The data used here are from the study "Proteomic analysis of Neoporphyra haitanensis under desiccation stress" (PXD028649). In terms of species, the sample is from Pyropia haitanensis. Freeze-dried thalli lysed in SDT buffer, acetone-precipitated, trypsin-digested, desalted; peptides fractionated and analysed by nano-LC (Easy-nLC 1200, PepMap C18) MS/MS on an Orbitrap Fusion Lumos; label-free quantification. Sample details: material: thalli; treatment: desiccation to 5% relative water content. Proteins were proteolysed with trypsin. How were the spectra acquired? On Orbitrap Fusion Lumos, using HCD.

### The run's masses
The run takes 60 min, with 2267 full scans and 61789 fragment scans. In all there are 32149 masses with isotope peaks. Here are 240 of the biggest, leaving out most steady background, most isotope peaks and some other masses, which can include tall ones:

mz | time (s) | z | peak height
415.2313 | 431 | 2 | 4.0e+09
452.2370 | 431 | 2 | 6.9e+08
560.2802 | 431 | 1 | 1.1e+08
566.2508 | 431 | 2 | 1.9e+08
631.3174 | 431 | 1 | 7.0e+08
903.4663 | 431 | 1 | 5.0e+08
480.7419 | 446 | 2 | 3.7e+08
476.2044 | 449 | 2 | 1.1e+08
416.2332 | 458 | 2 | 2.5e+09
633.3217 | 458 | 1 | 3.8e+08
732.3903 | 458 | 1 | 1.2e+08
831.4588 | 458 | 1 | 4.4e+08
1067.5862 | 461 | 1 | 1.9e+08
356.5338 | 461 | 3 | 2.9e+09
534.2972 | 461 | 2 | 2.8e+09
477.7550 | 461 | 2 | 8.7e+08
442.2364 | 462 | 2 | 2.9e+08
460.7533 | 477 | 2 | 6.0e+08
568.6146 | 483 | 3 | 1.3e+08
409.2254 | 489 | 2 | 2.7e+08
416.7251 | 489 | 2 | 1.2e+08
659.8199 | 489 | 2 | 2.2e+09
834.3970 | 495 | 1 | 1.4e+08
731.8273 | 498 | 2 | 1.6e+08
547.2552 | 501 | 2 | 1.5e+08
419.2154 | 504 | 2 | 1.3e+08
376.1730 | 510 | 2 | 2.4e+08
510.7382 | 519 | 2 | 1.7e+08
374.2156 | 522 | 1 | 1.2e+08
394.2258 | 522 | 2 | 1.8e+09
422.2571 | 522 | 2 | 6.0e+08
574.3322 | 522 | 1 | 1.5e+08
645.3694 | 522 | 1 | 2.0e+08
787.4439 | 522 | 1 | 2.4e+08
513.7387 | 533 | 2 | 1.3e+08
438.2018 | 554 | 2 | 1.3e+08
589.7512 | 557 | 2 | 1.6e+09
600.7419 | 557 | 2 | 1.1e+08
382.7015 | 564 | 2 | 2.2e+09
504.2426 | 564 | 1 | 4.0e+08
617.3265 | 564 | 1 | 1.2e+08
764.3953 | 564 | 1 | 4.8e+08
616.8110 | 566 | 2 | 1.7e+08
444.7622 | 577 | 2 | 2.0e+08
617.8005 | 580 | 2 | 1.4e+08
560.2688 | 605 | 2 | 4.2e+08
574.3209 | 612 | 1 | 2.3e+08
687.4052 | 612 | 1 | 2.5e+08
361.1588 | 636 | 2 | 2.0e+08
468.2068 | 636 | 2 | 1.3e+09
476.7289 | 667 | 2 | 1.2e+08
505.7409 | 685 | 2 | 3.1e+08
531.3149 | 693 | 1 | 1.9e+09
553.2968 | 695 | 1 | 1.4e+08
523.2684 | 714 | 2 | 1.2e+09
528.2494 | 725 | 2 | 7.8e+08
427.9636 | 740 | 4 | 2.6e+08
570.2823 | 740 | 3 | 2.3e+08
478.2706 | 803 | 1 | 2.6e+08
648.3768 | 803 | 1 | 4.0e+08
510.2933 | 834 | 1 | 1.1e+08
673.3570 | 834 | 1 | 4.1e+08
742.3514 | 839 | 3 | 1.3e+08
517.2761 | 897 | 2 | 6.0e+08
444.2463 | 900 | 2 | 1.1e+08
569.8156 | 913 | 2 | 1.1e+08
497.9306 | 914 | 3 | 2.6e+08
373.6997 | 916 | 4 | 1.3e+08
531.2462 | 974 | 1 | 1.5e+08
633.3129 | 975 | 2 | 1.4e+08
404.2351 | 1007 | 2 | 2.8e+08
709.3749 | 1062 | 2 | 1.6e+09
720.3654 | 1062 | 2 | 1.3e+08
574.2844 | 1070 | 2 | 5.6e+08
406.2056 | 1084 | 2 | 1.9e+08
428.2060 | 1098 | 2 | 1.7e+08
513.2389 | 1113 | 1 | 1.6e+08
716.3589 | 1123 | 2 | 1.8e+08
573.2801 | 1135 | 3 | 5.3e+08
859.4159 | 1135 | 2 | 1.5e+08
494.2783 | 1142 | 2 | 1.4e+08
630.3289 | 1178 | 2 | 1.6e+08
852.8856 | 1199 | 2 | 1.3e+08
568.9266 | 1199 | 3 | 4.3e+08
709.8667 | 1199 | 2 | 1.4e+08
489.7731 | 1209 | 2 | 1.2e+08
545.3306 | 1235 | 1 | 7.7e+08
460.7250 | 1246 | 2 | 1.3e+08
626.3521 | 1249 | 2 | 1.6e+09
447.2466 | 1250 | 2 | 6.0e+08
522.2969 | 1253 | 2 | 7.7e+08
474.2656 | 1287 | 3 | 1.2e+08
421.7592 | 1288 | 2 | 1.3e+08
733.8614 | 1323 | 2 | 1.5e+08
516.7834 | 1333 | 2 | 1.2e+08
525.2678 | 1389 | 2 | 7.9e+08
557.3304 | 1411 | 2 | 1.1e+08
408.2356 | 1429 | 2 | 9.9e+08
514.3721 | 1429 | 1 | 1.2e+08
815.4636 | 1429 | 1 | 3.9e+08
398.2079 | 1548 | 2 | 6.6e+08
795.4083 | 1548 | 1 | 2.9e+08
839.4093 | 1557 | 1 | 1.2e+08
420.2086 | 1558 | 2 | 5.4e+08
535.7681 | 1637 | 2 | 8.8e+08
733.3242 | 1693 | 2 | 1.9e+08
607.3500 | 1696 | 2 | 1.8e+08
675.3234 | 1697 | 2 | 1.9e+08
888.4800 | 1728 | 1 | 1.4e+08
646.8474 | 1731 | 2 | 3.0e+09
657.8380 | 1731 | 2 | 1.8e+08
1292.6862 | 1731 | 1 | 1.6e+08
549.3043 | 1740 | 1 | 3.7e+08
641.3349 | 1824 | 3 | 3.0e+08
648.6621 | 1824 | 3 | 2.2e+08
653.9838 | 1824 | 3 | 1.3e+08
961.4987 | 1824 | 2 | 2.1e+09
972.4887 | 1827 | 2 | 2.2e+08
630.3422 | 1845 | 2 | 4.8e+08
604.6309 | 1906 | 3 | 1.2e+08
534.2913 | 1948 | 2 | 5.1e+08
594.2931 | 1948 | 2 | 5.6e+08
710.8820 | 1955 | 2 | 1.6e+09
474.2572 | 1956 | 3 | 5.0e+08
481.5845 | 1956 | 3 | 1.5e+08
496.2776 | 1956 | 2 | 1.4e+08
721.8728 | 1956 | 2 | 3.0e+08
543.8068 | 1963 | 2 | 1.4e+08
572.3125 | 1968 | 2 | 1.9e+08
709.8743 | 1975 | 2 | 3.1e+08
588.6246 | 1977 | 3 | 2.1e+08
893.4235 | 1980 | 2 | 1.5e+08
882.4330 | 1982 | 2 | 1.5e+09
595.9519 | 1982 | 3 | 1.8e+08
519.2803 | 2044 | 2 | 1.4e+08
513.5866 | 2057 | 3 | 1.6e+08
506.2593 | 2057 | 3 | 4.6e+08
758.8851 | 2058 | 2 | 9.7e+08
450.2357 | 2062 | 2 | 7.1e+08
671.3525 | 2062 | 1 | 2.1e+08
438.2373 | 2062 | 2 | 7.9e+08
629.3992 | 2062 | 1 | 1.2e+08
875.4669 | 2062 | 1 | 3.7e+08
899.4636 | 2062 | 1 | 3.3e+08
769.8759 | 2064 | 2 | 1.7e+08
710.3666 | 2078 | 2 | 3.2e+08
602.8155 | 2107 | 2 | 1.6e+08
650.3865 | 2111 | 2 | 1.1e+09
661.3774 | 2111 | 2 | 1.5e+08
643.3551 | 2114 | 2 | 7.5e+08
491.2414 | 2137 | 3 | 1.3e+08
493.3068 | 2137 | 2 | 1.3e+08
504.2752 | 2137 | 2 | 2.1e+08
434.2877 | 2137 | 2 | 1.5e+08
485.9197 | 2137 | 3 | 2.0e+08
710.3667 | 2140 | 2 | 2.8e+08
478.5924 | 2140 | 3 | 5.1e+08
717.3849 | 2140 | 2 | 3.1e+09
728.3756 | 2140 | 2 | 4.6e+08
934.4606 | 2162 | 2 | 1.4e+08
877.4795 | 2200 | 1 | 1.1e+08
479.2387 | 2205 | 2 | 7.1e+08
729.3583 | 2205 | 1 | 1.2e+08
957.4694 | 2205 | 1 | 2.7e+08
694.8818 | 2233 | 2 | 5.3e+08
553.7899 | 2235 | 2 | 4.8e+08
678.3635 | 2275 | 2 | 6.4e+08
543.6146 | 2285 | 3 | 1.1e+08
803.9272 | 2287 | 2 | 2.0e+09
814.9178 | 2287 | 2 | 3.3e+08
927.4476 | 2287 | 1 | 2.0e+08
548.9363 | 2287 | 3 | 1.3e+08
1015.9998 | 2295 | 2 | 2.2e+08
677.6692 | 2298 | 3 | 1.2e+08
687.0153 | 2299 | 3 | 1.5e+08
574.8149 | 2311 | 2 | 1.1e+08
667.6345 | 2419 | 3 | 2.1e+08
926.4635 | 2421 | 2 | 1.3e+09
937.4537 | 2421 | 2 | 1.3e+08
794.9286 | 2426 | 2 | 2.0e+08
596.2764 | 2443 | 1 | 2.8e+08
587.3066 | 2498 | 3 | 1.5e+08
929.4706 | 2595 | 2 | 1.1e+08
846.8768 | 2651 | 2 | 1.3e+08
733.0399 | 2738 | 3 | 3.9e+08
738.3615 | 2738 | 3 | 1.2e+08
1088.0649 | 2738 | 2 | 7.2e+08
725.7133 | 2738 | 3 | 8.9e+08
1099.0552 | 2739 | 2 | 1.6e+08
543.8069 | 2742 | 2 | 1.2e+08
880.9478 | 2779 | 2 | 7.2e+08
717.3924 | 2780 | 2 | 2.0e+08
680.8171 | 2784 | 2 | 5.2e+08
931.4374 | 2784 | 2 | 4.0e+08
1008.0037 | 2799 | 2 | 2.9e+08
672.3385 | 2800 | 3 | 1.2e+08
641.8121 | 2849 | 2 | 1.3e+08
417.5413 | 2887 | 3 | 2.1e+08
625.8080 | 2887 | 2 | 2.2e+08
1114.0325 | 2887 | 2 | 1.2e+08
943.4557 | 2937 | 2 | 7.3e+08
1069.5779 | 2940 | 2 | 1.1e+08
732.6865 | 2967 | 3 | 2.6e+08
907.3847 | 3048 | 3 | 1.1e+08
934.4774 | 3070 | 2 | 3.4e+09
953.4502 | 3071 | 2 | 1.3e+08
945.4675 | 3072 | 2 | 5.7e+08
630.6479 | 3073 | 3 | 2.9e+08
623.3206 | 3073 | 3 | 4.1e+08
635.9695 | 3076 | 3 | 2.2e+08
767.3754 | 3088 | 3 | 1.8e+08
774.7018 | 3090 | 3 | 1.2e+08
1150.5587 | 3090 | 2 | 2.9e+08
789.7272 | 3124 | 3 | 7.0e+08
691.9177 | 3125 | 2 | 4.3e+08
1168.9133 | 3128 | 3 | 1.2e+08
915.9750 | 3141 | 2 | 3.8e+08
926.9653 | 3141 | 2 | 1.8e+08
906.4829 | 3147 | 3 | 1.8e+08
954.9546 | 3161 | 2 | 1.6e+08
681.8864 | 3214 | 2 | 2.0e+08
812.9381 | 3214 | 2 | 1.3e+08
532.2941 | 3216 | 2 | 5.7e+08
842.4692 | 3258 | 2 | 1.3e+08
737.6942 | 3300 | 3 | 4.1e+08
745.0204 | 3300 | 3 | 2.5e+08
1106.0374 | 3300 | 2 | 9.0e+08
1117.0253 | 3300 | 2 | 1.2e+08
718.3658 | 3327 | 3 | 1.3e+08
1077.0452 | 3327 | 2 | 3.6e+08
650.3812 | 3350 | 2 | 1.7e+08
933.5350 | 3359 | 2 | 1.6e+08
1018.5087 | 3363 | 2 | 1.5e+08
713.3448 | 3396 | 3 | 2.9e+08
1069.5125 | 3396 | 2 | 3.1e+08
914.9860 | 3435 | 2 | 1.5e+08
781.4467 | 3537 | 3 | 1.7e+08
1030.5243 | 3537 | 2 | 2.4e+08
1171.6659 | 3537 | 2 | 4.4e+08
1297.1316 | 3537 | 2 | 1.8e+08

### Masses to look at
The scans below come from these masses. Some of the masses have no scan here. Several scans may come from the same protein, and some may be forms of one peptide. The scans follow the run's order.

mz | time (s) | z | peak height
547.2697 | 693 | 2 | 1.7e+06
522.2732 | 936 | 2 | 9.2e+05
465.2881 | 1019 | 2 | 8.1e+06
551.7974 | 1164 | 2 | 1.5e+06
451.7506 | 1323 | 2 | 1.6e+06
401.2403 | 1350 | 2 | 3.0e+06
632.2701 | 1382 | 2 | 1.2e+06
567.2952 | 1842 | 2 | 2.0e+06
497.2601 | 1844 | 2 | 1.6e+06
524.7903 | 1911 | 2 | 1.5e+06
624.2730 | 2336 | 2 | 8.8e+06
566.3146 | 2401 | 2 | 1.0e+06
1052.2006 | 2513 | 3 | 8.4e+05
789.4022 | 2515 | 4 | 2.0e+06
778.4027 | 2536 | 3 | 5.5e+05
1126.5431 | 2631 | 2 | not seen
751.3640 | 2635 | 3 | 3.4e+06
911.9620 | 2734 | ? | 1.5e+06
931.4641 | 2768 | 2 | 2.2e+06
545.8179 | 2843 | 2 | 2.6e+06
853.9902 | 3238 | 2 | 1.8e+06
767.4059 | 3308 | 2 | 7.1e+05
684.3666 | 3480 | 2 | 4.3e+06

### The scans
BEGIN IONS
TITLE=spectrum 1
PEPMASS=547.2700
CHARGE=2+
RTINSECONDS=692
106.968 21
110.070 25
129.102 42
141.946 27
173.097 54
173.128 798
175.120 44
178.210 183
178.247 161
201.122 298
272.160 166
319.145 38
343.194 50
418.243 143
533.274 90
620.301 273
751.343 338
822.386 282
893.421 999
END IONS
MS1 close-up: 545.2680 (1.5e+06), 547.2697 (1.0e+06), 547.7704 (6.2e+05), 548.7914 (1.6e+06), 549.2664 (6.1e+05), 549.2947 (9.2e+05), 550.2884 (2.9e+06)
Sequence: LSAAAAPEAVR plus a calcium ion in place of two protons (+37.947 Da), site not determined
Confidence in the match: low, 40%
Other possibilities: anything else, low, 60%
Protein: Uncharacterized protein (I4F81_000534, A0ACC3BIY7, Pyropia yezoensis), if the peptide is right
Explained peaks:
173.13 a2+
175.12 y1+
201.12 b2+
272.16 b3+
343.19 b4+
751.34 y7+
822.39 y8+
893.42 y9+

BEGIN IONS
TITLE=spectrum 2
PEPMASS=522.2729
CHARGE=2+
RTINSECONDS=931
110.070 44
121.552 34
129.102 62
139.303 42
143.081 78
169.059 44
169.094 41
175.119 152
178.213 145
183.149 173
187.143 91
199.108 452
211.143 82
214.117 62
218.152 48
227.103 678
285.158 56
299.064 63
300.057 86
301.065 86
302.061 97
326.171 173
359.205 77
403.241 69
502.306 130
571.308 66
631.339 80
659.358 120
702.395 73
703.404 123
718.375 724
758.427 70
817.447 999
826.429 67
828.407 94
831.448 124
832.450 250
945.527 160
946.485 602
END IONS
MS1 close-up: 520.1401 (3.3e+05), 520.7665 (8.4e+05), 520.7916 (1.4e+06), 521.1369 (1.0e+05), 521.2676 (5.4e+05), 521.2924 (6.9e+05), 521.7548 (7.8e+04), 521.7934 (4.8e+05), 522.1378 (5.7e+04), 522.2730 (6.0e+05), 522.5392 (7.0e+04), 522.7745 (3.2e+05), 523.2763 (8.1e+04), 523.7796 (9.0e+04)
Sequence: PEVSEVVER
Confidence in the match: very high, 99%
Protein: Uncharacterized protein (I4F81_004694, A0ACC3BW47, Pyropia yezoensis)
Explained peaks:
175.12 y1+
199.11 a2+
227.10 b2+
326.17 b3+
631.34 y5+
718.38 y6+
817.45 y7+
946.49 y8+

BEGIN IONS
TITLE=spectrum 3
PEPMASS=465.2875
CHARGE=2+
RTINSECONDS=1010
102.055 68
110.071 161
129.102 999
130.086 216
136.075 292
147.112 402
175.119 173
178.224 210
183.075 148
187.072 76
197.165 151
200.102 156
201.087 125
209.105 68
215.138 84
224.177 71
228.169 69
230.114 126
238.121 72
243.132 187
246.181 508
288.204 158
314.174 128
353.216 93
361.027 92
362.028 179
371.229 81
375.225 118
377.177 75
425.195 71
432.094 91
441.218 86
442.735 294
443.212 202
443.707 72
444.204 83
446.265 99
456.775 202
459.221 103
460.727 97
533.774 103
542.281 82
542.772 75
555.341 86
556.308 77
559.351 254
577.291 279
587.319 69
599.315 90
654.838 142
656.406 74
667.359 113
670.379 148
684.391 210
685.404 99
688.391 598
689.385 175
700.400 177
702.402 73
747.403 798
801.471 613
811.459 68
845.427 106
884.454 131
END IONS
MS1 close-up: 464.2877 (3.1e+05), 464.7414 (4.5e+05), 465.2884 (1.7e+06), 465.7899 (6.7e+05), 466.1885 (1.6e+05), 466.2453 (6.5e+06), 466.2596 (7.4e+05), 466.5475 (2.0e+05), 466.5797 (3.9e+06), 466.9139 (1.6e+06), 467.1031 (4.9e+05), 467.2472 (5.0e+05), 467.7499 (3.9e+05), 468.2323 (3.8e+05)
Sequence: KLELAEVK
Confidence in the match: very high, 99%
Protein: Uncharacterized protein (I4F81_010823, A0ACC3CDT1, Pyropia yezoensis)
Explained peaks:
102.06 Imm-E
129.10 y1-H2O+
130.09 y1-NH3+
147.11 y1+
224.18 b2-H2O+
228.17 y2-H2O+
246.18 y2+
314.17 int. ELA
353.22 b3-H2O+
371.23 b3+
375.23 y3+
443.21 int. ELAE
446.27 y4+
456.78 precursor-NH3++
555.34 b5+
559.35 y5+
667.36 b6-NH3+
670.38 y6-H2O+
684.39 b6+
688.39 y6+
801.47 y7+
Looks chimeric with: AQLEAHGITVSDR, charge 3, m/z 466.25; its peaks: y1+ 175.12, b2+ 200.10, y3+ 377.18, y5+ 577.29, y7+ 747.40, y8+ 884.45

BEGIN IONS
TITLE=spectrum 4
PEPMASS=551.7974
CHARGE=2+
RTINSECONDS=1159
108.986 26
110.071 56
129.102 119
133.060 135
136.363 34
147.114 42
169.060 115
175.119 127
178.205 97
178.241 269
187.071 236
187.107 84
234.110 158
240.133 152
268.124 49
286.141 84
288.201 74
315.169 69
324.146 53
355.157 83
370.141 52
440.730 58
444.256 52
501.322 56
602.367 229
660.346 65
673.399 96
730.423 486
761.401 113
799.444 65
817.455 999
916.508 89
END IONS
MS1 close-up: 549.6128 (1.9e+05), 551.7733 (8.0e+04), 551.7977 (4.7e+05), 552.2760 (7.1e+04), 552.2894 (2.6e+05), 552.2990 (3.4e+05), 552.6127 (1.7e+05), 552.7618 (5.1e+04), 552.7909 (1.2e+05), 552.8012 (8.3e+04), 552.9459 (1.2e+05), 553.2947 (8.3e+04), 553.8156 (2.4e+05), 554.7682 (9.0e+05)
Sequence: EGVSGATNVLR
Confidence in the match: very high, 99%
Protein: Uncharacterized protein (I4F81_012097, A0ACC3CHH7, Pyropia yezoensis)
Explained peaks:
169.06 b2-H2O+
175.12 y1+
187.07 b2+
187.11 int. VS
286.14 b3+
288.20 y2+
315.17 int. TNV
355.16 b4-H2O+
501.32 y4+
602.37 y5+
673.40 y6+
730.42 y7+
799.44 y8-H2O+
817.46 y8+
916.51 y9+

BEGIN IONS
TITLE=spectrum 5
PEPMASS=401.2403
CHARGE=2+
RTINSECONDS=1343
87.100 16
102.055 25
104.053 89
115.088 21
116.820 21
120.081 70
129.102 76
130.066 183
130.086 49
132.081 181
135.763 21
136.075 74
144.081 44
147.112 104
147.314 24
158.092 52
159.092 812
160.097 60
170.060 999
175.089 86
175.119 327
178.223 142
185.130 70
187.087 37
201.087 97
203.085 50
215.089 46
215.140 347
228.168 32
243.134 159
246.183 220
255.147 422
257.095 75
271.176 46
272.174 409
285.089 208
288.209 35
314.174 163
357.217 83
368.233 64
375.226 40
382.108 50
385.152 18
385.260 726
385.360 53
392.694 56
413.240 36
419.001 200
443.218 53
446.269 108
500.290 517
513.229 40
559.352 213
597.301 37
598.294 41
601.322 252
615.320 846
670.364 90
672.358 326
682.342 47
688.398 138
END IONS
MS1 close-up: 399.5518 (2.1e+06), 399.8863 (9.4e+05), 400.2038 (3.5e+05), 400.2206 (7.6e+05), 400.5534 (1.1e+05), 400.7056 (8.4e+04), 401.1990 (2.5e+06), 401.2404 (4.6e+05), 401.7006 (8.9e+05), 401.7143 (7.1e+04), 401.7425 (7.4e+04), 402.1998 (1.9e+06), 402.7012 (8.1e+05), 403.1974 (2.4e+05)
Relative to scan 3, the neutral mass is about 128.09 Da lighter. Shared peaks include that scan's y1+, y2+, y3+, y4+, y5+ and y6+. Moved by the same mass: scan 3's b3+ to 243.13 (b2+ here).
Sequence: LELAEVK
Confidence in the match: high, 90%
Protein: Uncharacterized protein (I4F81_010823, A0ACC3CDT1, Pyropia yezoensis)
Explained peaks:
102.06 Imm-E
129.10 y1-H2O+
130.09 y1-NH3+
147.11 y1+
215.14 a2+
243.13 b2+
246.18 y2+
271.18 y5-H2O++
357.22 y3-H2O+
375.23 y3+
446.27 y4+
559.35 y5+
670.36 y6-H2O+
688.40 y6+

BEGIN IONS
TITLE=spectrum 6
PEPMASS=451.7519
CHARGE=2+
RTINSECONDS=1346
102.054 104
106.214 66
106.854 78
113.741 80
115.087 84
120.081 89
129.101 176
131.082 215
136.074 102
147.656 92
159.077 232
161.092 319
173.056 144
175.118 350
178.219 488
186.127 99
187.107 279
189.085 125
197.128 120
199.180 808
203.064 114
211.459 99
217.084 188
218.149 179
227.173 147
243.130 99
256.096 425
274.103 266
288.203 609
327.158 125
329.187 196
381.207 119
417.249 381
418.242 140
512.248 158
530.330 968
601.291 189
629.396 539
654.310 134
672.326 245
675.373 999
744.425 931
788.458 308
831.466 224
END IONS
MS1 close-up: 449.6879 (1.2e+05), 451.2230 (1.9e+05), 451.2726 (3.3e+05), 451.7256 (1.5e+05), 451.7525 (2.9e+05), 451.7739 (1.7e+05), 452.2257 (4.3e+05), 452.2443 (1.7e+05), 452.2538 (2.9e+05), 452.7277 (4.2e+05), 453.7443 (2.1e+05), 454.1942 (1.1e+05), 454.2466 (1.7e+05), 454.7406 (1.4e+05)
Sequence: ASDVIQ(+0.98)IR
Confidence in the match: very high, 99%
Protein: Uncharacterized protein (I4F81_012097, A0ACC3CHH7, Pyropia yezoensis)
Explained peaks:
131.08 a2+
159.08 b2+
175.12 y1+
203.06 int. SD
256.10 b3-H2O+
274.10 b3+
288.20 y2+
417.25 y3+
530.33 y4+
629.40 y5+
744.43 y6+
831.47 y7+

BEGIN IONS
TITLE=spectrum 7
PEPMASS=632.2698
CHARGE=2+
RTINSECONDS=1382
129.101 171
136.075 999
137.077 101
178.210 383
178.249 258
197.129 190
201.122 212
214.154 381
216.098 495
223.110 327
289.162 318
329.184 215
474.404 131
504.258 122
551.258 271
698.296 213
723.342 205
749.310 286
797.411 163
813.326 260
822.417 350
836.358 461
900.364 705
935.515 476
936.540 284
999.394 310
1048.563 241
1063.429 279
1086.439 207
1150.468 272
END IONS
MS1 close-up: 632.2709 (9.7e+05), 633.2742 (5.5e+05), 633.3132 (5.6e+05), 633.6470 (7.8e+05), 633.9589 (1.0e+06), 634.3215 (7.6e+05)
Sequence: LSYSDM(+15.99)FDGGR
Confidence in the match: very high, 99%
Protein: Uncharacterized protein (I4F81_010823, A0ACC3CDT1, Pyropia yezoensis)
Explained peaks:
136.08 Imm-Y
137.08 Imm-Y M+1
201.12 b2+
289.16 y3+
551.26 y5+
698.30 y6+
813.33 y7+
836.36 y8-CH4SO+
900.36 y8+
1063.43 y9+
1150.47 y10+

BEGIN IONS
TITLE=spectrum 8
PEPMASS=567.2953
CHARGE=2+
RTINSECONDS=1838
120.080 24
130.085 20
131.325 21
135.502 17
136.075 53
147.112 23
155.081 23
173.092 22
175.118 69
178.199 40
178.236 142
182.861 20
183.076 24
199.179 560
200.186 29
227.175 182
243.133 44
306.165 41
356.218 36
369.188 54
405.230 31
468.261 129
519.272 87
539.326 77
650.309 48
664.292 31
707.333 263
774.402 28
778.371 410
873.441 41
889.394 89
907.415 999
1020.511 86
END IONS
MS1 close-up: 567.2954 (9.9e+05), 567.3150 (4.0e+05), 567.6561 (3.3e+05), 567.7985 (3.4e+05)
Sequence: LIEAGMNVMR
Confidence in the match: very high, 99%
Protein: Uncharacterized protein (I4F81_012097, A0ACC3CHH7, Pyropia yezoensis)
Explained peaks:
175.12 y1+
199.18 a2+
227.18 b2+
243.13 int. IE
306.17 y2+
356.22 b3+
405.23 y3+
519.27 y4+
650.31 y5+
707.33 y6+
778.37 y7+
889.39 y8-H2O+
907.42 y8+
1020.51 y9+

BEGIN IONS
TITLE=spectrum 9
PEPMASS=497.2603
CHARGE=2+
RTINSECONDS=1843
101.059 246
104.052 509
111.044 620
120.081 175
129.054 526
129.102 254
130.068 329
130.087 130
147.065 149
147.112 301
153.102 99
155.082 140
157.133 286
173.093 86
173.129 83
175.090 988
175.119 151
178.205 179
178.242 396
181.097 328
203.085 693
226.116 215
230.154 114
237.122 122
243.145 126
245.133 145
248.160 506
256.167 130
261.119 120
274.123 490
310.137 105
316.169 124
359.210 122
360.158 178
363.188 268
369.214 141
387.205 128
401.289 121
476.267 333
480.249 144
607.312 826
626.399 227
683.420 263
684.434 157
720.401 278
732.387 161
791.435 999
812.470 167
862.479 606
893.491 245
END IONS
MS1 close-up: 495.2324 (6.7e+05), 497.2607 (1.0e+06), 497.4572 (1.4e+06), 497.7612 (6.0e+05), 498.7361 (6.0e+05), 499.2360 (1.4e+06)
Sequence: MAAIMLDTK
Confidence in the match: very high, 99%
Protein: Uncharacterized protein (I4F81_012097, A0ACC3CHH7, Pyropia yezoensis)
Explained peaks:
104.05 Imm-M
129.10 y1-H2O+
130.09 y1-NH3+
147.11 y1+
175.09 a2+
203.09 b2+
230.15 y2-H2O+
245.13 int. IM
248.16 y2+
256.17 int. AAI
274.12 b3+
316.17 int. AIM
359.21 a4+
360.16 int. MLD
363.19 y3+
387.21 b4+
476.27 y4+
607.31 y5+
720.40 y6+
791.44 y7+
862.48 y8+

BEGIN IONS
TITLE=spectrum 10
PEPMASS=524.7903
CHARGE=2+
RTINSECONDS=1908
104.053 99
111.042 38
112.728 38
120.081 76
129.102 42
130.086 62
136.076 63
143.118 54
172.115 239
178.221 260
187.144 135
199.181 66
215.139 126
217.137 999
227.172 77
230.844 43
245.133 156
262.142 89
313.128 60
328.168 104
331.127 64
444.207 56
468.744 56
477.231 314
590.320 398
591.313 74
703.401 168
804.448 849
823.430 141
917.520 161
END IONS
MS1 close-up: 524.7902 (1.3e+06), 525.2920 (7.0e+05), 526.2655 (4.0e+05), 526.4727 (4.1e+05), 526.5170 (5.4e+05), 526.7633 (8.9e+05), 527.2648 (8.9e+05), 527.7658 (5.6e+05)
Sequence: MITILSQDK
Confidence in the match: very high, 99%
Protein: Uncharacterized protein (I4F81_007402, A0ACC3C422, Pyropia yezoensis)
Explained peaks:
104.05 Imm-M
129.10 y1-H2O+
130.09 y1-NH3+
187.14 int. IT-CO
215.14 int. IT
217.14 a2+
245.13 b2+
262.14 y2+
328.17 b3-H2O+
331.13 int. SQD
444.21 int. LSQD
477.23 y4+
590.32 y5+
703.40 y6+
804.45 y7+

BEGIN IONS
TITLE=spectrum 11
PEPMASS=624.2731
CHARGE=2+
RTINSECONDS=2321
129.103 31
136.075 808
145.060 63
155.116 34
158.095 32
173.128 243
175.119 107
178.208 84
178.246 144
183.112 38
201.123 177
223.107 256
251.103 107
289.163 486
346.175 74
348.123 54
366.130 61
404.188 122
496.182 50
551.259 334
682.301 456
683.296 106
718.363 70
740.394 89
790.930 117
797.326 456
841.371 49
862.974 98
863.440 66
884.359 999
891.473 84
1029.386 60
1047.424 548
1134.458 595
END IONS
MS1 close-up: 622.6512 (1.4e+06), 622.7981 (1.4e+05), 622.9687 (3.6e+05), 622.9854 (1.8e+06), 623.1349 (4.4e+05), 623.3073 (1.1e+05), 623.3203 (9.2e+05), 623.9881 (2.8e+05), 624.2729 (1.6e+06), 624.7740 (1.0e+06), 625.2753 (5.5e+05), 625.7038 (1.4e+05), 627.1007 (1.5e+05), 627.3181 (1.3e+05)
Against scan 7, this peptide measures about 15.99 Da lighter. The peaks in common include scan 7's b2+, y3+ and y5+. Shifted by that mass: scan 7's y6+ to 682.30, y7+ to 797.33, y8+ to 884.36, y9+ to 1047.42, y10+ to 1134.46.
Sequence: LSYSDMFDGGR
Confidence in the match: very high, 99%
Protein: Uncharacterized protein (I4F81_010823, A0ACC3CDT1, Pyropia yezoensis)
Explained peaks:
136.08 Imm-Y
158.10 y1-NH3+
173.13 a2+
175.12 y1+
183.11 b2-H2O+
201.12 b2+
223.11 int. SY-CO
251.10 int. SY
289.16 y3+
346.18 b3-H2O+
366.13 int. YSD
404.19 y4+
551.26 y5+
682.30 y6+
797.33 y7+
884.36 y8+
1047.42 y9+
1134.46 y10+

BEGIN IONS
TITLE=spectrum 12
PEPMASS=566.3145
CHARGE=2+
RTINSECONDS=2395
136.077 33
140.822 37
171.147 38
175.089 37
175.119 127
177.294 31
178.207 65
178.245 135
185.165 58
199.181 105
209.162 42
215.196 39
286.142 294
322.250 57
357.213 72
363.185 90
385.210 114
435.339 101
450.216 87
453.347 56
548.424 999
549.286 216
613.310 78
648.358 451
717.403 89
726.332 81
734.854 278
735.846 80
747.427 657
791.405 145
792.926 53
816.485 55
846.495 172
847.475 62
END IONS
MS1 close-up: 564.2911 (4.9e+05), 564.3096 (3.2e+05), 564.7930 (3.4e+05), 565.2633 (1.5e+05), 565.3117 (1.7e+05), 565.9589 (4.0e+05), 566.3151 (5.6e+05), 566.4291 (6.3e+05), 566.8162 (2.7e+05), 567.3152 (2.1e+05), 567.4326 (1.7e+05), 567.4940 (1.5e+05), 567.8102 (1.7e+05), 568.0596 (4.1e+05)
Sequence: GDLVVVVSGMR
Confidence in the match: very high, 99%
Protein: Uncharacterized protein (I4F81_012097, A0ACC3CHH7, Pyropia yezoensis)
Explained peaks:
175.12 y1+
286.14 b3+
363.19 y3+
385.21 b4+
450.22 y4+
549.29 y5+
648.36 y6+
747.43 y7+
846.50 y8+

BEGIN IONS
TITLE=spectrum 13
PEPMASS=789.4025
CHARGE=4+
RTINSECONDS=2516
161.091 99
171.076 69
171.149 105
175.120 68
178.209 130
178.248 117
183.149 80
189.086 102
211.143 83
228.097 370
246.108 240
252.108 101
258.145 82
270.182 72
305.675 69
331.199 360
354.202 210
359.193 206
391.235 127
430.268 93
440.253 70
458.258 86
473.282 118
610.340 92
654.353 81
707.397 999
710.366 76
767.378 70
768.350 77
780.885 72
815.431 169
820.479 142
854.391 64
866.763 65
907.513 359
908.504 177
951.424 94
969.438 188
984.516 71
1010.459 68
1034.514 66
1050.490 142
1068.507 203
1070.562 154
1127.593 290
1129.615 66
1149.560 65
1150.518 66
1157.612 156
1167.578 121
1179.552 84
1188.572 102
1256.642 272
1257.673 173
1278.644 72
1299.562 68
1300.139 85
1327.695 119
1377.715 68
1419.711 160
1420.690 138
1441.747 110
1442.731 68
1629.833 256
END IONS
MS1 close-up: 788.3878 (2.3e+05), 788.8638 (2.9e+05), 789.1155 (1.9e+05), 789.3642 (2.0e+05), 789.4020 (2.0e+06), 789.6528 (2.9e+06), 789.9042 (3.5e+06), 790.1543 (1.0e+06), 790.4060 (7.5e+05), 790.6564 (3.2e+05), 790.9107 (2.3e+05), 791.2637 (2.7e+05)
Sequence: TSGIVVDSGDGVTHTVPIYEGYSLPHAVQR
Confidence in the match: very high, 99%
Protein: Uncharacterized protein (I4F81_003258, A0ACC3BRQ9, Pyropia yezoensis)
Explained peaks:
161.09 a2+
171.08 b2-H2O+
175.12 y1+
183.15 int. PI-CO
189.09 b2+
211.14 int. PI
228.10 b3-H2O+
246.11 b3+
258.15 int. SGI
270.18 int. GIV
305.68 y5++
331.20 a4+
354.20 y6++
359.19 b4+
430.27 a5+
440.25 b5-H2O+
458.26 b5+
473.28 y4+
610.34 y5+
654.35 b7-H2O+
707.40 y6+
710.37 y12++
815.43 y14++
820.48 y7+
866.76 y24+++
907.51 y8+
1034.51 y18++
1070.56 y9+
1127.59 y10+
1188.57 b13+
1256.64 y11+
1419.71 y12+
1629.83 y14+

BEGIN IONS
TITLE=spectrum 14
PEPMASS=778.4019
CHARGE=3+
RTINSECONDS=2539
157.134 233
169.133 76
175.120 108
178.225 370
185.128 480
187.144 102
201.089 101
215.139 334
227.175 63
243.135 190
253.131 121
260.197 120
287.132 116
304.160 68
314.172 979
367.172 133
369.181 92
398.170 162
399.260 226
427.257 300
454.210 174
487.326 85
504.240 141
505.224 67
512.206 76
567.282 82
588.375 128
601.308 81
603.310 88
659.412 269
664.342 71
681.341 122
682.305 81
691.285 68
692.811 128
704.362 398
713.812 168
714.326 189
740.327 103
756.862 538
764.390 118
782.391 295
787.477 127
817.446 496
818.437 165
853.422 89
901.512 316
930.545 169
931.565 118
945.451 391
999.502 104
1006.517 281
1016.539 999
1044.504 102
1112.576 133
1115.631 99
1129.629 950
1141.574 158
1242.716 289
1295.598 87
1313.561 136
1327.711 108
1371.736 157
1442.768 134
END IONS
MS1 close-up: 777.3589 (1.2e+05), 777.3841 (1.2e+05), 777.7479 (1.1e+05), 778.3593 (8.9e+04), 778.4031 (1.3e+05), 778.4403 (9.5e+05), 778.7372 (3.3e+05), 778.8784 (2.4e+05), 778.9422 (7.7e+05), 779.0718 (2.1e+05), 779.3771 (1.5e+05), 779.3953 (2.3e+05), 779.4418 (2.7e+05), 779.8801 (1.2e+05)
Sequence: TLEKEYELPDGQIITVAEER
Confidence in the match: very high, 99%
Protein: Uncharacterized protein (I4F81_003258, A0ACC3BRQ9, Pyropia yezoensis)
Explained peaks:
175.12 y1+
187.14 a2+
215.14 b2+
287.13 y2-NH3+
304.16 y2+
504.24 y4+
601.31 b5+
603.31 y5+
664.34 y12++
704.36 y6+
764.39 b6+
817.45 y7+
1006.52 b8+
1327.71 y12+

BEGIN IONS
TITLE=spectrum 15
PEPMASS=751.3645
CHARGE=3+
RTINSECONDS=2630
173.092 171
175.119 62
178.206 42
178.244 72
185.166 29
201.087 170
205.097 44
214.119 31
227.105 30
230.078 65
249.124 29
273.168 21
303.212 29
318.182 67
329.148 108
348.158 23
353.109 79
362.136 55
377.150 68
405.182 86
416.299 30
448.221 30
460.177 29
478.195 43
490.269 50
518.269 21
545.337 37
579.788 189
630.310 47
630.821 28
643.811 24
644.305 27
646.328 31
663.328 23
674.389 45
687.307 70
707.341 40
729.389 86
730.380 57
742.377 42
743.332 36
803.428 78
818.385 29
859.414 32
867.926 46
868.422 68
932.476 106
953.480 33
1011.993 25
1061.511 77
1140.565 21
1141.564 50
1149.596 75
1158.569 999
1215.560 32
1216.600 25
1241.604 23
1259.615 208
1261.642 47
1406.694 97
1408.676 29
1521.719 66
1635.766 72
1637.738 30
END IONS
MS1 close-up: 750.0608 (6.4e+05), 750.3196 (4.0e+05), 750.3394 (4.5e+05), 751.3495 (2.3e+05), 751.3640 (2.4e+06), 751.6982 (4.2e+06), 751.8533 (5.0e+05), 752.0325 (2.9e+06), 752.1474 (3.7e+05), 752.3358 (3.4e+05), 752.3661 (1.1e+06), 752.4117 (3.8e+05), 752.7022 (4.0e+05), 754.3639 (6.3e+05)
Sequence: AEFGIVNDFTPEEEEEIKR
Confidence in the match: very high, 99%
Protein: Uncharacterized protein (I4F81_007402, A0ACC3C422, Pyropia yezoensis)
Explained peaks:
173.09 a2+
175.12 y1+
201.09 b2+
205.10 int. FG
214.12 int. VN
227.11 int. PE
230.08 int. ND
249.12 int. FT
303.21 y2+
318.18 int. FGI
329.15 int. VND
348.16 b3+
377.15 int. NDF
405.18 b4+
416.30 y3+
478.20 int. NDFT
490.27 a5+
518.27 b5+
545.34 y4+
579.79 y9++
630.31 y10++
674.39 y5+
803.43 y6+
818.39 y13++
859.41 y14-NH3++
867.93 y14++
868.42 y14++ M+1
932.48 y7+
1061.51 y8+
1140.57 y9-H2O+
1158.57 y9+
1241.60 y10-H2O+
1259.62 y10+
1406.69 y11+
1521.72 y12+
1635.77 y13+

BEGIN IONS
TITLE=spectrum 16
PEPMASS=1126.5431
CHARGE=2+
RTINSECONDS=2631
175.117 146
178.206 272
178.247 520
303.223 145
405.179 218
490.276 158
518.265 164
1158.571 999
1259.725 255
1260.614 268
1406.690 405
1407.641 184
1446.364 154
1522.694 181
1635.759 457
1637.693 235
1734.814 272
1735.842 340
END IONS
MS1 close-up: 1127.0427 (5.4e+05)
Same neutral mass as scan 15, in a different charge state and at about the same time. The peaks in common include that scan's b4+, b5+, y1+, y9+, y11+ and y13+.
Sequence: AEFGIVNDFTPEEEEEIKR
Confidence in the match: high, 90%
Protein: Uncharacterized protein (I4F81_007402, A0ACC3C422, Pyropia yezoensis)
Explained peaks:
175.12 y1+
405.18 b4+
518.27 b5+
1158.57 y9+
1406.69 y11+
1635.76 y13+
1734.81 y14+

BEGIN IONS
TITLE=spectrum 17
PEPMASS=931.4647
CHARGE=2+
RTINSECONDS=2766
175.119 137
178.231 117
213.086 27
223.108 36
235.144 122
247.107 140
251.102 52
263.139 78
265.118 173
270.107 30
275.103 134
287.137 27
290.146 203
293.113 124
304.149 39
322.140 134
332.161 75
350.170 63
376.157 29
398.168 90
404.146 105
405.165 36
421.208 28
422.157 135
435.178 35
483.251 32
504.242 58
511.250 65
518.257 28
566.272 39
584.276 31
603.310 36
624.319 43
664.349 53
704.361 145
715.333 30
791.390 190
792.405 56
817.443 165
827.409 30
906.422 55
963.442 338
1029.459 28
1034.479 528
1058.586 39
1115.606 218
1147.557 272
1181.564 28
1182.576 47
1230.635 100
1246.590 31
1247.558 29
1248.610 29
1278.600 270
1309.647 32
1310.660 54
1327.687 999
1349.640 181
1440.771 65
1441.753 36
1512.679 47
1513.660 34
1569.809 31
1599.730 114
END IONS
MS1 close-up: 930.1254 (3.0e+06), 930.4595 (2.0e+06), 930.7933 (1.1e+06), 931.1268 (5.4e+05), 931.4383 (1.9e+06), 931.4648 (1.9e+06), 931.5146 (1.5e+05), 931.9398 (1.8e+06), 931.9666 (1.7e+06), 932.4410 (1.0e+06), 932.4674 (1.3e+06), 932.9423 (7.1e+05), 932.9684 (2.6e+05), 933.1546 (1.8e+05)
Against scan 14, this peptide measures about 471.27 Da lighter. Recurring here: scan 14's y1+, y4+, y5+, y6+, y7+, y12+ and y12++. Moved by the same mass: scan 14's b6+ to 293.11 (b2+ here).
Sequence: EYELPDGQIITVAEER
Confidence in the match: very high, 99%
Protein: Uncharacterized protein (I4F81_003258, A0ACC3BRQ9, Pyropia yezoensis)
Explained peaks:
175.12 y1+
213.09 int. PD
265.12 a2+
270.11 int. PDG
275.10 b2-H2O+
287.14 y2-NH3+
293.11 b2+
398.17 int. PDGQ
404.15 b3-H2O+
422.16 b3+
504.24 y4+
511.25 int. PDGQI
603.31 y5+
664.35 y12++
704.36 y6+
817.44 y7+
1058.59 y9+
1115.61 y10+
1230.64 y11+
1310.66 y12-NH3+
1327.69 y12+
1440.77 y13+
1569.81 y14+
Looks chimeric with: YVSYAMIAGDSSVLDDR, charge 2, m/z 931.44; its peaks: b2+ 263.14, y2+ 290.15, b3+ 350.17, y4+ 518.26, b5+ 584.28, y7+ 791.39, y8+ 906.42, y9+ 963.44, y10+ 1034.48, y11+ 1147.56, y12+ 1278.60, y13+ 1349.64, y15+ 1599.73

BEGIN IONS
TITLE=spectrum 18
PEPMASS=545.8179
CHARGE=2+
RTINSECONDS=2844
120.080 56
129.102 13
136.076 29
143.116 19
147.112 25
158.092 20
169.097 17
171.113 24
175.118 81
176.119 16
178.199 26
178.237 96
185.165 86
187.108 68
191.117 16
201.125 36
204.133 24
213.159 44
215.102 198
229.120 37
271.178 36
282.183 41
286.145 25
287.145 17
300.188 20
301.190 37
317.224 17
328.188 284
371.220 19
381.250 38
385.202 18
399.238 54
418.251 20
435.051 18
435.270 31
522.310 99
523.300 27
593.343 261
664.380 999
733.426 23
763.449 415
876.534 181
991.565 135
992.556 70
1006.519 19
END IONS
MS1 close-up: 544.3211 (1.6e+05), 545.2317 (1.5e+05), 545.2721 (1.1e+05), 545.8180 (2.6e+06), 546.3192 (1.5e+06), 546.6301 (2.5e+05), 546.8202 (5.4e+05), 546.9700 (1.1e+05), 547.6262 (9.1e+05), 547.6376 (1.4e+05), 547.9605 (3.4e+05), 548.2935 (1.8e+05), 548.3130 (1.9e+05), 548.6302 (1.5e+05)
Sequence: VDLVAASFIR
Confidence in the match: very high, 99%
Protein: Uncharacterized protein (I4F81_012097, A0ACC3CHH7, Pyropia yezoensis)
Explained peaks:
120.08 Imm-F
158.09 y1-NH3+
171.11 int. VA
175.12 y1+
176.12 y1+ M+1
185.17 int. LV-CO
187.11 a2+
201.13 int. DL-CO
213.16 int. LV
215.10 b2+
229.12 int. DL
271.18 y2-NH3+
300.19 a3+
328.19 b3+
418.25 y3-NH3+
435.27 y3+
522.31 y4+
593.34 y5+
664.38 y6+
763.45 y7+
876.53 y8+
991.57 y9+

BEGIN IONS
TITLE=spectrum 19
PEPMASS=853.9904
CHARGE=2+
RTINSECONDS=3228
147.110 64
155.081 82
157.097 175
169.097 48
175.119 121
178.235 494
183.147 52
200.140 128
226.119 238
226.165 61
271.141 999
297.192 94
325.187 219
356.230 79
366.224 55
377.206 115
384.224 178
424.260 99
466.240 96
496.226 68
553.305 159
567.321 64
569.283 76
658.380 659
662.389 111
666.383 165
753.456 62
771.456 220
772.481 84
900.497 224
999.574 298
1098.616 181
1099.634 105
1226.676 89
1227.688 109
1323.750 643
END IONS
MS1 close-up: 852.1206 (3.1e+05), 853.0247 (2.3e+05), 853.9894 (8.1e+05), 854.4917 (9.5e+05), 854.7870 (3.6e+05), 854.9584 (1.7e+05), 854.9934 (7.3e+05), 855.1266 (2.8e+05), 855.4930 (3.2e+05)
Sequence: GVNLPGAVVELPALTEK
Confidence in the match: very high, 99%
Protein: Uncharacterized protein (I4F81_012097, A0ACC3CHH7, Pyropia yezoensis)
Explained peaks:
147.11 y1+
155.08 int. PG
157.10 b2+
169.10 int. PA
226.12 int. PGA
271.14 b3+
325.19 int. NLP
356.23 a4+
377.21 y3+
384.22 b4+
658.38 y6+
662.39 y13++
753.46 y7-H2O+
771.46 y7+
900.50 y8+
999.57 y9+
1226.68 y12+
1227.69 y12+ M+1
1323.75 y13+

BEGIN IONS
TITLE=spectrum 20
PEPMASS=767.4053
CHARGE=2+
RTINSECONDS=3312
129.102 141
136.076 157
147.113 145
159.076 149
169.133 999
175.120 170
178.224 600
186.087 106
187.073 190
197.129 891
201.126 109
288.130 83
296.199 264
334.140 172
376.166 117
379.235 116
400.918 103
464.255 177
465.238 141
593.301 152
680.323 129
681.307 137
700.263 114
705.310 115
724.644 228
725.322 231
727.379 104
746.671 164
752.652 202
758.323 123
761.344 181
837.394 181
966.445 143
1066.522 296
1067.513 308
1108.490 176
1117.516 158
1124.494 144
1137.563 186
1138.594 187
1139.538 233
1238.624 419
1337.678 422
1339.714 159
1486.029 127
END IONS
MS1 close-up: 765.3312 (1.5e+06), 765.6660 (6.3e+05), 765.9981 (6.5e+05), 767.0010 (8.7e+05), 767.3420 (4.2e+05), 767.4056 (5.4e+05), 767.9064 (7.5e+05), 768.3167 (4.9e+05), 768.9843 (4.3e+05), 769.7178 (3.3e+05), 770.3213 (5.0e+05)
Sequence: PVVTATQMLESMVK
Confidence in the match: very high, 99%
Protein: Uncharacterized protein (I4F81_012097, A0ACC3CHH7, Pyropia yezoensis)
Explained peaks:
129.10 y1-H2O+
147.11 y1+
169.13 a2+
197.13 b2+
296.20 b3+
379.24 b4-H2O+
464.26 y4+
593.30 y5+
1066.52 y9+
1137.56 y10+
1238.62 y11+
1337.68 y12+

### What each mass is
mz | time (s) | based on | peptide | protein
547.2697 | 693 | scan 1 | LSAAAAPEAVR, carrying a calcium ion in place of two protons (+37.947 Da) at an undetermined site (only a guess) | Uncharacterized protein (A0ACC3BIY7), if the peptide is right
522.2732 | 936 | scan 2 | PEVSEVVER | Uncharacterized protein (A0ACC3BW47)
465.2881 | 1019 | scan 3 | KLELAEVK | Uncharacterized protein (A0ACC3CDT1)
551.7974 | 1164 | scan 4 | EGVSGATNVLR | Uncharacterized protein (A0ACC3CHH7)
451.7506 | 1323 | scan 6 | ASDVIQ(+0.98)IR | Uncharacterized protein (A0ACC3CHH7)
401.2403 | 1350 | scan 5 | LELAEVK | Uncharacterized protein (A0ACC3CDT1)
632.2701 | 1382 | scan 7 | LSYSDM(+15.99)FDGGR | Uncharacterized protein (A0ACC3CDT1)
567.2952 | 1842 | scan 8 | LIEAGMNVMR | Uncharacterized protein (A0ACC3CHH7)
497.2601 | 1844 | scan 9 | MAAIMLDTK | Uncharacterized protein (A0ACC3CHH7)
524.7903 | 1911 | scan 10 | MITILSQDK | Uncharacterized protein (A0ACC3C422)
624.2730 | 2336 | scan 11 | LSYSDMFDGGR | Uncharacterized protein (A0ACC3CDT1)
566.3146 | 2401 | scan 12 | GDLVVVVSGMR | Uncharacterized protein (A0ACC3CHH7)
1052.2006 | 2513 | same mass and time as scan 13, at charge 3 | TSGIVVDSGDGVTHTVPIYEGYSLPHAVQR | Uncharacterized protein (A0ACC3BRQ9)
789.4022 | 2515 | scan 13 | TSGIVVDSGDGVTHTVPIYEGYSLPHAVQR | Uncharacterized protein (A0ACC3BRQ9)
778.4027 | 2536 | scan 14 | TLEKEYELPDGQIITVAEER | Uncharacterized protein (A0ACC3BRQ9)
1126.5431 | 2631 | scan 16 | AEFGIVNDFTPEEEEEIKR | Uncharacterized protein (A0ACC3C422)
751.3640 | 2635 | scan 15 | AEFGIVNDFTPEEEEEIKR | Uncharacterized protein (A0ACC3C422)
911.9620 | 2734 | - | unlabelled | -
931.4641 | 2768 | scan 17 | EYELPDGQIITVAEER | Uncharacterized protein (A0ACC3BRQ9)
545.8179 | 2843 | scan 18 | VDLVAASFIR | Uncharacterized protein (A0ACC3CHH7)
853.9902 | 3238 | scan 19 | GVNLPGAVVELPALTEK | Uncharacterized protein (A0ACC3CHH7)
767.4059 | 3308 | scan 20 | PVVTATQMLESMVK | Uncharacterized protein (A0ACC3CHH7)
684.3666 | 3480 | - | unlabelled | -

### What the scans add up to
- Scans 3, 5, 7 and 11: 3 peptides of Uncharacterized protein (I4F81_010823, A0ACC3CDT1, Pyropia yezoensis). These scans cover residues 138-148 and 170-177 of its 215 residues.
- Scans 4, 6, 8, 9, 12, 18, 19 and 20: 8 peptides of Uncharacterized protein (I4F81_012097, A0ACC3CHH7, Pyropia yezoensis). These scans cover residues 46-55, 83-91, 180-196, 209-218, 220-227, 296-309 and 475-496 of its 501 residues.
- Scans 10, 15 and 16: 2 peptides of Uncharacterized protein (I4F81_007402, A0ACC3C422, Pyropia yezoensis). These scans cover residues 119-127 and 242-260 of its 268 residues.
- Scans 13, 14 and 17: 3 peptides of Uncharacterized protein (I4F81_003258, A0ACC3BRQ9, Pyropia yezoensis). These scans cover residues 375-404 and 462-481 of its 602 residues.